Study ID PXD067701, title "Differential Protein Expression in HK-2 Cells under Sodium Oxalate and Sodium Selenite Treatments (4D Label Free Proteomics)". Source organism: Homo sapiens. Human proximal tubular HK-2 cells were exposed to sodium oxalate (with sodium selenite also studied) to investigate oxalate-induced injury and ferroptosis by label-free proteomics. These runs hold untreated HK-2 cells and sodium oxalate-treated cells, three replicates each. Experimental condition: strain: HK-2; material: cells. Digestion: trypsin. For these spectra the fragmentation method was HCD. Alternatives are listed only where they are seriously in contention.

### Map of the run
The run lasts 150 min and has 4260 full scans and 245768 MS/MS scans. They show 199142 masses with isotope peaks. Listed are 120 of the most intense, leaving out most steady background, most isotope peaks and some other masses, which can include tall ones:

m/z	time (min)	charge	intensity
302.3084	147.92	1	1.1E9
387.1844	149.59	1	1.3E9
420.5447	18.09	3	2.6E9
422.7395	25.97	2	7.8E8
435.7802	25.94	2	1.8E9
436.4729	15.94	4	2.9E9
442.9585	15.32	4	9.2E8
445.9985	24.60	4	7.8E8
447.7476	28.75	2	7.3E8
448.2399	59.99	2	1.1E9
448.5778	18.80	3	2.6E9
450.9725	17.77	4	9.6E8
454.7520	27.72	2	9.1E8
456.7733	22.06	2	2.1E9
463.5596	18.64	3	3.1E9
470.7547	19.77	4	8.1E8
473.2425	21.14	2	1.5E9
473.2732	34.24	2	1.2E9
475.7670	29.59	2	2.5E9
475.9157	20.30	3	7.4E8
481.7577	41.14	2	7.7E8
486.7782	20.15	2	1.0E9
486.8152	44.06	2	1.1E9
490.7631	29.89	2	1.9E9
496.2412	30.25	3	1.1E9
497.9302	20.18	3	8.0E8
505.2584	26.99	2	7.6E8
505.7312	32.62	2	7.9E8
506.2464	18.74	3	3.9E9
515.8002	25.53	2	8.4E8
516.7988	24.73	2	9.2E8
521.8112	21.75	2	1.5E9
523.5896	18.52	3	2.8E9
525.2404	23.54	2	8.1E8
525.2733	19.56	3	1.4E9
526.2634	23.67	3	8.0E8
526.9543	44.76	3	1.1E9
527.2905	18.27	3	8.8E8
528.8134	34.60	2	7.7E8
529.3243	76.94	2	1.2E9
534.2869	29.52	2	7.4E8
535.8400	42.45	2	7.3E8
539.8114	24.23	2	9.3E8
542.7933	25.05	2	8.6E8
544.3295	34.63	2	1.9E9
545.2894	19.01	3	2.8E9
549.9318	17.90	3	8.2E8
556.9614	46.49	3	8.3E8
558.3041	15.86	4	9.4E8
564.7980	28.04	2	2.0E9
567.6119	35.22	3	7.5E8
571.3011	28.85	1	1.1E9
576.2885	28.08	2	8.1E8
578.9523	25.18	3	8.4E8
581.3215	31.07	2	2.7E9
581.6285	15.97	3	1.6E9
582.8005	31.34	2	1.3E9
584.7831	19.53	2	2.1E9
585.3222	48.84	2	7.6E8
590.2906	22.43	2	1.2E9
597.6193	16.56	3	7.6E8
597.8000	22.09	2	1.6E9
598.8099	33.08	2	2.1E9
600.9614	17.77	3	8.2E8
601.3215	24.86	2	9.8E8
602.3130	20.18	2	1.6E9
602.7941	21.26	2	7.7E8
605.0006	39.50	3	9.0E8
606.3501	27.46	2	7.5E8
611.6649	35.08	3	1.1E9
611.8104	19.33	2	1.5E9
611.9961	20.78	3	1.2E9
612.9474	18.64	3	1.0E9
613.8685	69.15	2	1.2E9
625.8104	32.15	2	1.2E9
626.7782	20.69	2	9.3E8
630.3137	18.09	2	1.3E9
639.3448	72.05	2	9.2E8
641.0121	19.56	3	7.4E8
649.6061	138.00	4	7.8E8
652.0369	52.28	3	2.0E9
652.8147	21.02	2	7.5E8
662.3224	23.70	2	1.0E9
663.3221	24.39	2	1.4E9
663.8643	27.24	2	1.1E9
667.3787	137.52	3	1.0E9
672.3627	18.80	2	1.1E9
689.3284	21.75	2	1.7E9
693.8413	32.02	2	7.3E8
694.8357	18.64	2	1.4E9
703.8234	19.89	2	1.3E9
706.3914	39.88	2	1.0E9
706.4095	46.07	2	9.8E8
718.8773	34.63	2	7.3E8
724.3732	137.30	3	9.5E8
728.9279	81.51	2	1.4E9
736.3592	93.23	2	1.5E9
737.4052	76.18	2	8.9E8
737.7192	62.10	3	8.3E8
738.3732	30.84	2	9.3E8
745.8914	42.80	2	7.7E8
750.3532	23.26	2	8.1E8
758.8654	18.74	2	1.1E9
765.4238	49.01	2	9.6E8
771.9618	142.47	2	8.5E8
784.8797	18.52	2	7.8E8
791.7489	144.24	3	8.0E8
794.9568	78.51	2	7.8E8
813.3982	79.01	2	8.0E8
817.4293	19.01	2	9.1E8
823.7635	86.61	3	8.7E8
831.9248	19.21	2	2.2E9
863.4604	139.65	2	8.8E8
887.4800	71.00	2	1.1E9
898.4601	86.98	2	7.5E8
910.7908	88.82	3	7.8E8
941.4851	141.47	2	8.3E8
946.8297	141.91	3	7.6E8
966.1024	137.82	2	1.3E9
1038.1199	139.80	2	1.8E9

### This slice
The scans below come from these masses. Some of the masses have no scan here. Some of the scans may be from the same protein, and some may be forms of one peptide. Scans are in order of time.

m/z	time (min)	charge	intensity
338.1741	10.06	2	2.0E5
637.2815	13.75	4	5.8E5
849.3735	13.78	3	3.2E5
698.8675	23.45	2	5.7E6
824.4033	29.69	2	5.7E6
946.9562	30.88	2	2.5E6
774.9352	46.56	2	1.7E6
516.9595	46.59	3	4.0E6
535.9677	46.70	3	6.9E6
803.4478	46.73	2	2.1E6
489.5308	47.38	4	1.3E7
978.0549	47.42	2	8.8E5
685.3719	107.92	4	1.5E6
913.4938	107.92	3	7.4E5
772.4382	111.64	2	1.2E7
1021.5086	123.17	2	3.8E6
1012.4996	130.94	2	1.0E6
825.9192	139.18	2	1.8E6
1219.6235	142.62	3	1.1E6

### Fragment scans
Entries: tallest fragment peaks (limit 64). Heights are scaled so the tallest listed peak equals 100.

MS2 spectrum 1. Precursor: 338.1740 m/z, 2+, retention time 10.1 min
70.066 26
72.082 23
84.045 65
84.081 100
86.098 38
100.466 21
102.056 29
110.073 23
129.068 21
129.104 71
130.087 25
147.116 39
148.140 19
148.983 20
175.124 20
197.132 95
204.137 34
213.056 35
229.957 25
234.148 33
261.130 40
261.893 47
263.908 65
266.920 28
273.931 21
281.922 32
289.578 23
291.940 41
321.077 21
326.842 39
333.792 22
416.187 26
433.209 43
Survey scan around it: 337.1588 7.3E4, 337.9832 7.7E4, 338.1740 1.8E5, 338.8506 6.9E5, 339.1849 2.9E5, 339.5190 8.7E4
Fragment annotation:
- 204.137: y2
- 130.087: y1-NH3
- 70.066: Imm-P
- 84.045: Imm-E-H2O
- 84.081: Imm-K-NH3
- 102.056: Imm-E
Candidate: TPSEGGK, 0.60 or another sequence or form, 0.40
Protein: Peroxisomal multifunctional enzyme type 2 (HSD17B4, P51659), if the peptide is right

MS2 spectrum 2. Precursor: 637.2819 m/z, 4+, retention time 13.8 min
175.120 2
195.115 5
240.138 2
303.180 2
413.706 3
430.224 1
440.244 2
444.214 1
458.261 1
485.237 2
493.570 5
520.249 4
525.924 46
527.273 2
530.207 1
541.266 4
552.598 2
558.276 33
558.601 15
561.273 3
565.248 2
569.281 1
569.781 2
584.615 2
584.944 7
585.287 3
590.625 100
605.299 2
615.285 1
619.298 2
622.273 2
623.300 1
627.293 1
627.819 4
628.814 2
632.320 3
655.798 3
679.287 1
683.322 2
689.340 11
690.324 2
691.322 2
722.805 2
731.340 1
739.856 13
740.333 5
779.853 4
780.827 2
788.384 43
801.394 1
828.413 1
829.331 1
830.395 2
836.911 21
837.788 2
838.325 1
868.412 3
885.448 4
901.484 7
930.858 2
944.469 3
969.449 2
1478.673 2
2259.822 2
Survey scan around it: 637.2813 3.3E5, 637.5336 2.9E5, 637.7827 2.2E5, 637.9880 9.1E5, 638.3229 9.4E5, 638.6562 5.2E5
Fragment annotation:
- 175.120: y1
- 303.180: y2
- 440.244: y3
- 569.281: y4
- 683.322: y5
- 868.412: y7
- 969.449: y8
- 485.237: y8++
- 565.248: y9++
- 622.273: y10++
- 679.287: y11++
- 722.805: y12++
- 930.858: y16++
- 458.261: b4
- 801.394: b7
- 829.331: y14-NH3++
Candidate: VKTEPMDADDSNNC[Carbamidomethyl]TGQNEHQR, 0.90
Protein: Mediator of RNA polymerase II transcription subunit 7 (MED7, O43513)

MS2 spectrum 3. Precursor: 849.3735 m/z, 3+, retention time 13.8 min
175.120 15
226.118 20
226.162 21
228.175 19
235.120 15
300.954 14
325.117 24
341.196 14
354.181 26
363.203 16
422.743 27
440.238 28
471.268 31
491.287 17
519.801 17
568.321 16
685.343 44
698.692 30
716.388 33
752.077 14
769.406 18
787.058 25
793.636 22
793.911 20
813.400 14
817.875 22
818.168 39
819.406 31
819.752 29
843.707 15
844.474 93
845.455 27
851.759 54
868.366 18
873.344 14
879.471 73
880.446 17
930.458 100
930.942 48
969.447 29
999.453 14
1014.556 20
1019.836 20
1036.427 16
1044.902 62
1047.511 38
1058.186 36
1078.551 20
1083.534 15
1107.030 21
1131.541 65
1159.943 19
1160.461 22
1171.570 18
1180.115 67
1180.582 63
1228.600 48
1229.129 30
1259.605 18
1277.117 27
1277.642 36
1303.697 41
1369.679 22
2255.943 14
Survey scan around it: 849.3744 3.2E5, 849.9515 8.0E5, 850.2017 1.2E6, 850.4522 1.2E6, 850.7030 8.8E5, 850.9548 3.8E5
The same neutral mass as scan 2, in a different charge state and at about the same time. Recurring here: that scan's y1, y3 and y8.
Fragment annotation:
- 175.120: y1
- 440.238: y3
- 969.447: y8
- 873.344: y15++
- 1044.902: y18++
- 1159.943: y20++
- 228.175: b2
Candidate: VKTEPMDADDSNNC[Carbamidomethyl]TGQNEHQR, 0.90
Protein: Mediator of RNA polymerase II transcription subunit 7 (MED7, O43513)

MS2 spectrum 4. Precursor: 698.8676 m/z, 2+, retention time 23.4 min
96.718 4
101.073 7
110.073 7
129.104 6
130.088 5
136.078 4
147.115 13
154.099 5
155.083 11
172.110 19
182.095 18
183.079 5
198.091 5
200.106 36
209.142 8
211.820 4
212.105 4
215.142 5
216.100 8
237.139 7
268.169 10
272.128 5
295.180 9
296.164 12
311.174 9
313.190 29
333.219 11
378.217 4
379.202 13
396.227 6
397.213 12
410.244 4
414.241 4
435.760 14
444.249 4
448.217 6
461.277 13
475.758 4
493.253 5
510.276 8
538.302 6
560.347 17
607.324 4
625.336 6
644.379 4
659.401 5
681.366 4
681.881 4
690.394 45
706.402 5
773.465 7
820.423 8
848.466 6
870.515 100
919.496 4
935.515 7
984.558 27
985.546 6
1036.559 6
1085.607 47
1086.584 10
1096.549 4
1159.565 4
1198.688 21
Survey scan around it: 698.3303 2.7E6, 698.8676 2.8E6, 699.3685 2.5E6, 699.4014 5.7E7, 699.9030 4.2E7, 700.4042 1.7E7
Fragment annotation:
- 147.115: y1
- 644.379: y7
- 396.227: y8++
- 848.466: y9
- 935.515: y10
- 1036.559: y11
- 129.104: y1-H2O
- 130.088: y1-NH3
- 510.276: y11-NH3++
- 272.128: b3-H2O
- 101.073: Imm-Q
Candidate: TSTATSGFAGAIGQK, 0.75 or another sequence or form, 0.25
Protein: Peroxisomal multifunctional enzyme type 2 (HSD17B4, P51659), if the peptide is right

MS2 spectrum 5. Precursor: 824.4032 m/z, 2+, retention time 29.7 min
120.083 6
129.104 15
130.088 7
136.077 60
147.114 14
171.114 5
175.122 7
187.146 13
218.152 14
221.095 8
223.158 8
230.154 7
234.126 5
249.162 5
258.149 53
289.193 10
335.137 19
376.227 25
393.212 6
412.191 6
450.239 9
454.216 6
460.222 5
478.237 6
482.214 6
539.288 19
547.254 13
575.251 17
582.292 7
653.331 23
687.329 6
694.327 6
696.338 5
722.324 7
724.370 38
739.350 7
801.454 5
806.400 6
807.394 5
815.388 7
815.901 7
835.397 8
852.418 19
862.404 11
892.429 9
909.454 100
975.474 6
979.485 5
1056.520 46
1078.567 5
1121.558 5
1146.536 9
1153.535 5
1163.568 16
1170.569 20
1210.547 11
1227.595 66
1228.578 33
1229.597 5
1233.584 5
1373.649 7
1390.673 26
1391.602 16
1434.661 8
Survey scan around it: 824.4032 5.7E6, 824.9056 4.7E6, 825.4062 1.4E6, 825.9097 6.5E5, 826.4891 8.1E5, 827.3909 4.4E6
Fragment annotation:
- 147.114: y1
- 218.152: y2
- 289.193: y3
- 376.227: y4
- 539.288: y5
- 653.331: y6
- 724.370: y7
- 852.418: y8
- 909.454: y9
- 1056.520: y10
- 1170.569: y11
- 1227.595: y12
- 1390.673: y13
- 258.149: b3
- 478.237: b5
- 739.350: b7
- 129.104: y1-H2O
- 130.088: y1-NH3
- 835.397: y8-NH3
- 892.429: y9-NH3
- 1153.535: y11-NH3
- 1210.547: y12-NH3
- 1373.649: y13-NH3
- 687.329: y13-NH3++
- 460.222: b5-H2O
- 575.251: b6-NH3
- 722.324: b7-NH3
- 230.154: a3
- 450.239: a5
- 815.388: parent-H2O++
- 815.901: parent-NH3++
- 171.114: int. GI
- 221.095: int. YG
- 335.137: int. YGN
- 120.083: Imm-F
- 136.077: Imm-Y
Candidate: SGIYGNFGQANYSAAK, 0.99
Protein: Peroxisomal multifunctional enzyme type 2 (HSD17B4, P51659)

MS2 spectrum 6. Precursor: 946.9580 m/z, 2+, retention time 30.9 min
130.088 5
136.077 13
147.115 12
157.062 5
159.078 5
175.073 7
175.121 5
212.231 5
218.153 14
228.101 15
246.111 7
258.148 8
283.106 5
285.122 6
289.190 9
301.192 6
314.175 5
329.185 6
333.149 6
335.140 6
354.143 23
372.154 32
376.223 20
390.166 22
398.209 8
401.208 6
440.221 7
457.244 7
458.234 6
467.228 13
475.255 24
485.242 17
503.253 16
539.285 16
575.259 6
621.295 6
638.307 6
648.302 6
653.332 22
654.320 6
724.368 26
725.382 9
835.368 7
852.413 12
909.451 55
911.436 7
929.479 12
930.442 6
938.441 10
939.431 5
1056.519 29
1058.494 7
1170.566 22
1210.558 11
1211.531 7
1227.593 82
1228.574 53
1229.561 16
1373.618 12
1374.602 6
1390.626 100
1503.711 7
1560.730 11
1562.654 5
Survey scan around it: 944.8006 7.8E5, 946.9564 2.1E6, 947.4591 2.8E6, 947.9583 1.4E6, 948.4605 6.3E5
Relative to scan 5, this peptide measures about 245.11 Da heavier. Recurring here: scan 5's y4, y5, y6, y7, y9, y10, y11 and y12. Shifted by that mass: that scan's b3 to 503.253 (b6 here).
Fragment annotation:
- 147.115: y1
- 218.153: y2
- 289.190: y3
- 376.223: y4
- 539.285: y5
- 653.332: y6
- 724.368: y7
- 909.451: y9
- 1056.519: y10
- 1170.566: y11
- 1227.593: y12
- 175.073: b2
- 246.111: b3
- 333.149: b4
- 390.166: b5
- 503.253: b6
- 130.088: y1-NH3
- 1210.558: y12-NH3
- 1373.618: y13-NH3
- 157.062: b2-H2O
- 228.101: b3-H2O
- 372.154: b5-H2O
- 485.242: b6-H2O
- 648.302: b7-H2O
- 475.255: a6
- 938.441: parent-NH3++
- 159.078: int. SA
- 258.148: int. SGI
- 329.185: int. ASGI
- 335.140: int. YGN
- 136.077: Imm-Y
Candidate: SSASGIYGNFGQANYSAAK, 0.99
Protein: Peroxisomal multifunctional enzyme type 2 (HSD17B4, P51659)

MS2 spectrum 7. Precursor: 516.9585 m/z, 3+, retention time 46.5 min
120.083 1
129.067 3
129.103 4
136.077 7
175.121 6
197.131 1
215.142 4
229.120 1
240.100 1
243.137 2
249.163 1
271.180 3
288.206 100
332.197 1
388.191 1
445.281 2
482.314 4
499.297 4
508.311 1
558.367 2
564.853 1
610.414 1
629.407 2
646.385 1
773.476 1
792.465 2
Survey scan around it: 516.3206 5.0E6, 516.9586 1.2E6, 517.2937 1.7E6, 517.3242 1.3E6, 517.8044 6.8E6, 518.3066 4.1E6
Fragment annotation:
- 175.121: y1
- 482.314: y4
- 610.414: y5
- 773.476: y6
- 508.311: y8++
- 564.853: y9++
- 646.385: y10++
- 499.297: y8-H2O++
- 240.100: b2-H2O
- 136.077: Imm-Y
Candidate: EQYLELYKPLPR, 0.99
Protein: Peroxisomal multifunctional enzyme type 2 (HSD17B4, P51659)

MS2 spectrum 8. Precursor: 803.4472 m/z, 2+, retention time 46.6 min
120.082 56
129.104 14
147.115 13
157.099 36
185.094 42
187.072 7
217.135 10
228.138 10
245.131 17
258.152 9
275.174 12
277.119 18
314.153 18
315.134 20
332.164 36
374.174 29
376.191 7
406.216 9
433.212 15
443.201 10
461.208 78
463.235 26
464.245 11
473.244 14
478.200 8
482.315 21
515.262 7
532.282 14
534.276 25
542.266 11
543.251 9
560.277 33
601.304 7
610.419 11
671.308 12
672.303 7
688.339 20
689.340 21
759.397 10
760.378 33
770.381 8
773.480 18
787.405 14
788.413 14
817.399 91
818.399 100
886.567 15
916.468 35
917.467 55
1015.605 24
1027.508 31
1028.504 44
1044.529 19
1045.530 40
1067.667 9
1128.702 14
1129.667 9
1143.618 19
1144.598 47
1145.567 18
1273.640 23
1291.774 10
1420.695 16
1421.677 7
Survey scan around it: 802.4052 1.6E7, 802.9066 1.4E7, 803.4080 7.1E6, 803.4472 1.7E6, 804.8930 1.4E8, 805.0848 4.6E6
Relative to scan 7, the neutral mass is about 57.03 Da heavier. Recurring here: scan 7's y4, y5 and y6.
Fragment annotation:
- 482.315: y4
- 610.419: y5
- 773.480: y6
- 886.567: y7
- 1015.605: y8
- 1128.702: y9
- 1291.774: y10
- 187.072: b2
- 315.134: b3
- 478.200: b4
Candidate: GEQYLELYKPLPR, 0.90
Protein: Peroxisomal multifunctional enzyme type 2 (HSD17B4, P51659)

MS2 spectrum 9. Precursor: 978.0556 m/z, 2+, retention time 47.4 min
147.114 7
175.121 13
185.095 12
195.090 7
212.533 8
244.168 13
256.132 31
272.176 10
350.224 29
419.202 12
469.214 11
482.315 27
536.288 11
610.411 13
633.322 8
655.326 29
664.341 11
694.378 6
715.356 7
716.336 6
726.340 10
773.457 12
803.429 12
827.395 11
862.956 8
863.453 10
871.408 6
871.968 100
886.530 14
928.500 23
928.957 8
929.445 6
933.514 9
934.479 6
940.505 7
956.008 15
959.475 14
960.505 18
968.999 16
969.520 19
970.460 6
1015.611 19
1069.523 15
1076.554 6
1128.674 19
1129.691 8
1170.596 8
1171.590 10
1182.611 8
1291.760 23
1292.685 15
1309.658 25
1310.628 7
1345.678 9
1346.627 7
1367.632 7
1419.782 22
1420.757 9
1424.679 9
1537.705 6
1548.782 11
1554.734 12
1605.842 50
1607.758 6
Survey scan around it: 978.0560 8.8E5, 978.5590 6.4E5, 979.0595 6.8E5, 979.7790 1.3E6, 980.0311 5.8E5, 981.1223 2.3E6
Relative to scan 8, the neutral mass is about 349.22 Da heavier. Recurring here: scan 8's y4, y5, y8 and y10. Shifted by that mass: that scan's b2 to 536.288 (b5 here), b3 to 664.341 (b6 here).
Fragment annotation:
- 175.121: y1
- 272.176: y2
- 482.315: y4
- 610.411: y5
- 773.457: y6
- 1015.611: y8
- 1128.674: y9
- 1291.760: y10
- 1419.782: y11
- 1605.842: y13
- 803.429: y13++
- 871.968: y14++
- 928.500: y15++
- 350.224: b3
- 536.288: b5
- 664.341: b6
- 827.395: b7
- 940.505: b8
- 1069.523: b9
- 1182.611: b10
- 1345.678: b11
- 862.956: y14-H2O++
- 863.453: y14-NH3++
- 969.520: parent-NH3++
Candidate: VLHGEQYLELYKPLPR, 0.99
Protein: Peroxisomal multifunctional enzyme type 2 (HSD17B4, P51659)

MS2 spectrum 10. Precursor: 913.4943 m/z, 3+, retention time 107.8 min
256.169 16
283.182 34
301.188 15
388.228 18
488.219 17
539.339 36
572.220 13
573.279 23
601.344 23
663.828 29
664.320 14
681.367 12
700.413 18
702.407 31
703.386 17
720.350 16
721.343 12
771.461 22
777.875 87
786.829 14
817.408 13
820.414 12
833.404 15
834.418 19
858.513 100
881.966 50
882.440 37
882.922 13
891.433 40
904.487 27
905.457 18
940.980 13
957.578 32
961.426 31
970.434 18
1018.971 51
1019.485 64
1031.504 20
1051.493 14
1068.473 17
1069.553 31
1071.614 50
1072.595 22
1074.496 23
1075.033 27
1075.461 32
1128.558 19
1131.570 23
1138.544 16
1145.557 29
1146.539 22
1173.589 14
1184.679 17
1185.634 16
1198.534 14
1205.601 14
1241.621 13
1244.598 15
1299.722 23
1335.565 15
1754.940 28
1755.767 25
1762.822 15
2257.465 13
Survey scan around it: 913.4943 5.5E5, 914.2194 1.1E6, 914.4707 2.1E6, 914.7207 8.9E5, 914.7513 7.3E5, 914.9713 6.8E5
Fragment annotation:
- 301.188: y5++
- 771.461: y7
- 858.513: y8
- 957.578: y9
- 1071.614: y10
- 1184.679: y11
- 1299.722: y12
- 833.404: b7
- 970.434: b8
- 663.828: b11++
- 720.350: b12++
- 777.875: b13++
- 834.418: b14++
- 891.433: b15++
- 940.980: b16++
- 1069.553: b19++
- 1051.493: b9-H2O
- 882.440: b15-H2O++
- 882.922: b15-NH3++
Candidate: IGYFSQHHVEQLDLNVSAVELLAR, 0.90
Protein: ATP-binding cassette sub-family F member 3 (ABCF3, Q9NUQ8)

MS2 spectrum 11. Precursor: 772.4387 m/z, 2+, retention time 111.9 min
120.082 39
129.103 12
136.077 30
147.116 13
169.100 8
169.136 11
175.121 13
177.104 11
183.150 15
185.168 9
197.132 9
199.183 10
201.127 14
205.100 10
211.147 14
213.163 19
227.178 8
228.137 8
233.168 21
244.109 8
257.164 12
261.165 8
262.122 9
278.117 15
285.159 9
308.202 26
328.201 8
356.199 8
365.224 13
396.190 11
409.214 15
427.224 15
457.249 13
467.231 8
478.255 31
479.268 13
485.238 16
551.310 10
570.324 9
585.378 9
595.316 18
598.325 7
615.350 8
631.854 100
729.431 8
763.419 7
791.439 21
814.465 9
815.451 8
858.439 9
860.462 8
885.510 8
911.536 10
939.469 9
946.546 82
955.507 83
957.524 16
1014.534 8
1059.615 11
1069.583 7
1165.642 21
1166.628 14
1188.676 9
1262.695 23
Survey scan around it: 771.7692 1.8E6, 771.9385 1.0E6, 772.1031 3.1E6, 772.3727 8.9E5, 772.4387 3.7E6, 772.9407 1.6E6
Fragment annotation:
- 147.116: y1
- 365.224: y3
- 479.268: y4
- 946.546: y9
- 1059.615: y10
- 1188.676: y11
- 285.159: b4
- 356.199: b5
- 485.238: b6
- 598.325: b7
- 129.103: y1-H2O
- 201.127: y2-NH3
- 467.231: b6-H2O
- 257.164: a4
- 328.201: a5
- 457.249: a6
- 763.419: parent-H2O++
- 228.137: int. GGL
- 120.082: Imm-F
Candidate: GGGLAEIPGLSINFAK, 0.90
Protein: Peroxisomal multifunctional enzyme type 2 (HSD17B4, P51659)

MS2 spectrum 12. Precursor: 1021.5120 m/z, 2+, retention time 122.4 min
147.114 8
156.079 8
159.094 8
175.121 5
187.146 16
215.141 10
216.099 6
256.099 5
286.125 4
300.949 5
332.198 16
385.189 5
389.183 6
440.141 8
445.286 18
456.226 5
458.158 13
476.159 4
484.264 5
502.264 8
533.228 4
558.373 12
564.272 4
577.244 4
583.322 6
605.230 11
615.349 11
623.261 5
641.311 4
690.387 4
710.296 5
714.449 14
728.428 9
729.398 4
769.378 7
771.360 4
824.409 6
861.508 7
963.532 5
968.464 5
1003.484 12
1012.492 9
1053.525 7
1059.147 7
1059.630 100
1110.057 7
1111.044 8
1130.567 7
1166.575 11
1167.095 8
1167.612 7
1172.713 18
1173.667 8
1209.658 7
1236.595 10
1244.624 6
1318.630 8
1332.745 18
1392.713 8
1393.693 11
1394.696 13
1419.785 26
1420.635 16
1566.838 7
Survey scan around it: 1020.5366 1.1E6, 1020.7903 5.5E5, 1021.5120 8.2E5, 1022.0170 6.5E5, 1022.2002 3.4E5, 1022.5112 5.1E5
Fragment annotation:
- 147.114: y1
- 332.198: y3
- 445.286: y4
- 558.373: y5
- 714.449: y7
- 861.508: y8
- 1059.630: y10
- 1172.713: y11
- 1332.745: y12
- 1419.785: y13
- 1566.838: y14
- 476.159: b5
- 256.099: b3-H2O
- 458.158: b5-H2O
- 605.230: b6-H2O
- 1012.492: parent-H2O++
Candidate: EGSSDFSC[Carbamidomethyl]LPTFGVIIGQK, 0.99
Protein: Peroxisomal multifunctional enzyme type 2 (HSD17B4, P51659)

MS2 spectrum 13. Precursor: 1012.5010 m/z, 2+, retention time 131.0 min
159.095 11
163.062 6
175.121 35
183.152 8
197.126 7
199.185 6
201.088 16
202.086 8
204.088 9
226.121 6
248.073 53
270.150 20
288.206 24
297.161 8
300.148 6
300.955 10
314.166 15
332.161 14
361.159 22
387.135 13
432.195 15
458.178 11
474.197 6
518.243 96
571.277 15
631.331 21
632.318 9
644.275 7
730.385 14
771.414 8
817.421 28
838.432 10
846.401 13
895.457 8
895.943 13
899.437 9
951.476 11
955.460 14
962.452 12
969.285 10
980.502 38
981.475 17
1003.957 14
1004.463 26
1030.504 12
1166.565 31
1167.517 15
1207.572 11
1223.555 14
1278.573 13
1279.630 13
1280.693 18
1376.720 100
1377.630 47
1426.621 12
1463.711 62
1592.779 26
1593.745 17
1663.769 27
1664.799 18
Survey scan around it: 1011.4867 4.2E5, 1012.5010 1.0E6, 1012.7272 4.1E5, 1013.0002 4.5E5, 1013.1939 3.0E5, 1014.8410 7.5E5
Fragment annotation:
- 175.121: y1
- 518.243: y4
- 631.331: y5
- 730.385: y6
- 817.421: y7
- 980.502: y8
- 1166.565: y9
- 1279.630: y10
- 1376.720: y11
- 1463.711: y12
- 1592.779: y13
- 248.073: b2
- 361.159: b3
- 432.195: b4
- 1207.572: b10
- 1003.957: parent-NH3++
- 201.088: int. AE
- 159.095: Imm-W
- 1004.463: parent-NH3++ isotope
Candidate: SC[Carbamidomethyl]IAESPLWYSVIPMDR, 0.99
Protein: Zinc finger MYM-type protein 3 (ZMYM3, Q14202)

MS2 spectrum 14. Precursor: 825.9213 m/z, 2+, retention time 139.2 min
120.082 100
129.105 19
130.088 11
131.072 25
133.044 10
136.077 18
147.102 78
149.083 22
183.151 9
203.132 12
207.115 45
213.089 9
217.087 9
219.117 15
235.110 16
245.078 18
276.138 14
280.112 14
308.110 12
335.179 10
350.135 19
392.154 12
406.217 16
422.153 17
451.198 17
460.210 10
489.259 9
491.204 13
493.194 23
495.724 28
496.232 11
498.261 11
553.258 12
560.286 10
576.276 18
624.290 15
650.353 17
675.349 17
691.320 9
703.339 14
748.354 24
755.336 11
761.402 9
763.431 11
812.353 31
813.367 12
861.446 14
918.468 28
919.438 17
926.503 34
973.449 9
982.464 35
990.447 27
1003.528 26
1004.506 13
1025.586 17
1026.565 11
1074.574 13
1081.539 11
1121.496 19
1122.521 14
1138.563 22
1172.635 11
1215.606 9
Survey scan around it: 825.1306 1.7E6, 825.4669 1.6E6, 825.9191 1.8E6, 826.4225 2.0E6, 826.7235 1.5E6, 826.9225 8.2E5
Fragment annotation:
- 703.339: y6
- 918.468: y8
- 861.446: b7
- 460.210: y4-H2O
- 120.082: Imm-F
Candidate: QSFLQEKSQPSESR, 0.60 or another sequence or form, 0.40
Protein: Isoform 3 of MRN complex-interacting protein (MRNIP, Q6NTE8-3), if the peptide is right

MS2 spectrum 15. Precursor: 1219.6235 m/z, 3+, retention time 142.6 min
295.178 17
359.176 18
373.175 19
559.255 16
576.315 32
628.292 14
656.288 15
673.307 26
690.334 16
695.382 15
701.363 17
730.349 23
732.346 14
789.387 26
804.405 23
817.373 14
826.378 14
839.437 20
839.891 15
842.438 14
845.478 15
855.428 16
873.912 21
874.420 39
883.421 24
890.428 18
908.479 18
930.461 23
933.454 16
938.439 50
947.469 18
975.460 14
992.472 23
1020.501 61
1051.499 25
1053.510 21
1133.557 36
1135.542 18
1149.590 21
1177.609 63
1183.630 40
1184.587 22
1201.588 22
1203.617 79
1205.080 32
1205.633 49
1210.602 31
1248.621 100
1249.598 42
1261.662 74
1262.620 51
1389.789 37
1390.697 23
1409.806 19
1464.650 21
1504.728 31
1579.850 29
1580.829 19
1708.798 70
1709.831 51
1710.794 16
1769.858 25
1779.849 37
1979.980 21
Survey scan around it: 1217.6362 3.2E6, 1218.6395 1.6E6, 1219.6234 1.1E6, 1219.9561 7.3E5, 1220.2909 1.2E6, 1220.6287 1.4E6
Fragment annotation:
- 938.439: y8
- 1051.499: y9
- 1261.662: y11
- 695.382: y12++
- 1979.980: y18
- 1262.620: y23++
- 373.175: b4
- 559.255: b5
- 673.307: b6
- 883.421: b8
- 1020.501: b9
- 1133.557: b10
- 1248.621: b11
- 730.349: b13++
- 873.912: b16-H2O++
- 874.420: b16-NH3++
- 930.461: b17-H2O++
- 359.176: int. PNF
- 576.315: int. PLHID
Candidate: LSGDWNPLHIDPNFASLAGFDKPILHGLC[Carbamidomethyl]TFGF, 0.90
Protein: Peroxisomal multifunctional enzyme type 2 (HSD17B4, P51659)

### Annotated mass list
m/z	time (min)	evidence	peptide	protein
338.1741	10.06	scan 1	TPSEGGK (uncertain)	HSD17B4, if the peptide is right
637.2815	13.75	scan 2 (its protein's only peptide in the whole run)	VKTEPMDADDSNNC[Carbamidomethyl]TGQNEHQR	MED7 (rests on one peptide)
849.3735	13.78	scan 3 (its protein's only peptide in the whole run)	VKTEPMDADDSNNC[Carbamidomethyl]TGQNEHQR	MED7 (rests on one peptide)
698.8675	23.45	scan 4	TSTATSGFAGAIGQK (uncertain)	HSD17B4, if the peptide is right
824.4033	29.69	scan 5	SGIYGNFGQANYSAAK	HSD17B4
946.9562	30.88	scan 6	SSASGIYGNFGQANYSAAK	HSD17B4
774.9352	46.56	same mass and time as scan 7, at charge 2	EQYLELYKPLPR	HSD17B4
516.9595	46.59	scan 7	EQYLELYKPLPR	HSD17B4
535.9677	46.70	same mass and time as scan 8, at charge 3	GEQYLELYKPLPR	HSD17B4
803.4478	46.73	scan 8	GEQYLELYKPLPR	HSD17B4
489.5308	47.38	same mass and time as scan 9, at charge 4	VLHGEQYLELYKPLPR	HSD17B4
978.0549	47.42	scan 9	VLHGEQYLELYKPLPR	HSD17B4
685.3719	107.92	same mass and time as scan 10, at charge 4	IGYFSQHHVEQLDLNVSAVELLAR	ABCF3
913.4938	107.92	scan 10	IGYFSQHHVEQLDLNVSAVELLAR	ABCF3
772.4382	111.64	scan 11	GGGLAEIPGLSINFAK	HSD17B4
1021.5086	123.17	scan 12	EGSSDFSC[Carbamidomethyl]LPTFGVIIGQK	HSD17B4
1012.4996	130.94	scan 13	SC[Carbamidomethyl]IAESPLWYSVIPMDR	ZMYM3
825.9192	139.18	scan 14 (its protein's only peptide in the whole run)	QSFLQEKSQPSESR (uncertain)	MRNIP, if the peptide is right (rests on one peptide)
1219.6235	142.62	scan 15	LSGDWNPLHIDPNFASLAGFDKPILHGLC[Carbamidomethyl]TFGF	HSD17B4

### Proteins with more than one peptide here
- Scans 5, 6, 7, 8, 9, 11, 12 and 15: 8 peptides of Peroxisomal multifunctional enzyme type 2 (HSD17B4, P51659). These scans cover residues 150-168, 366-384, 388-419 and 507-539 of its 736 residues. Scans 1 and 4 may belong here too.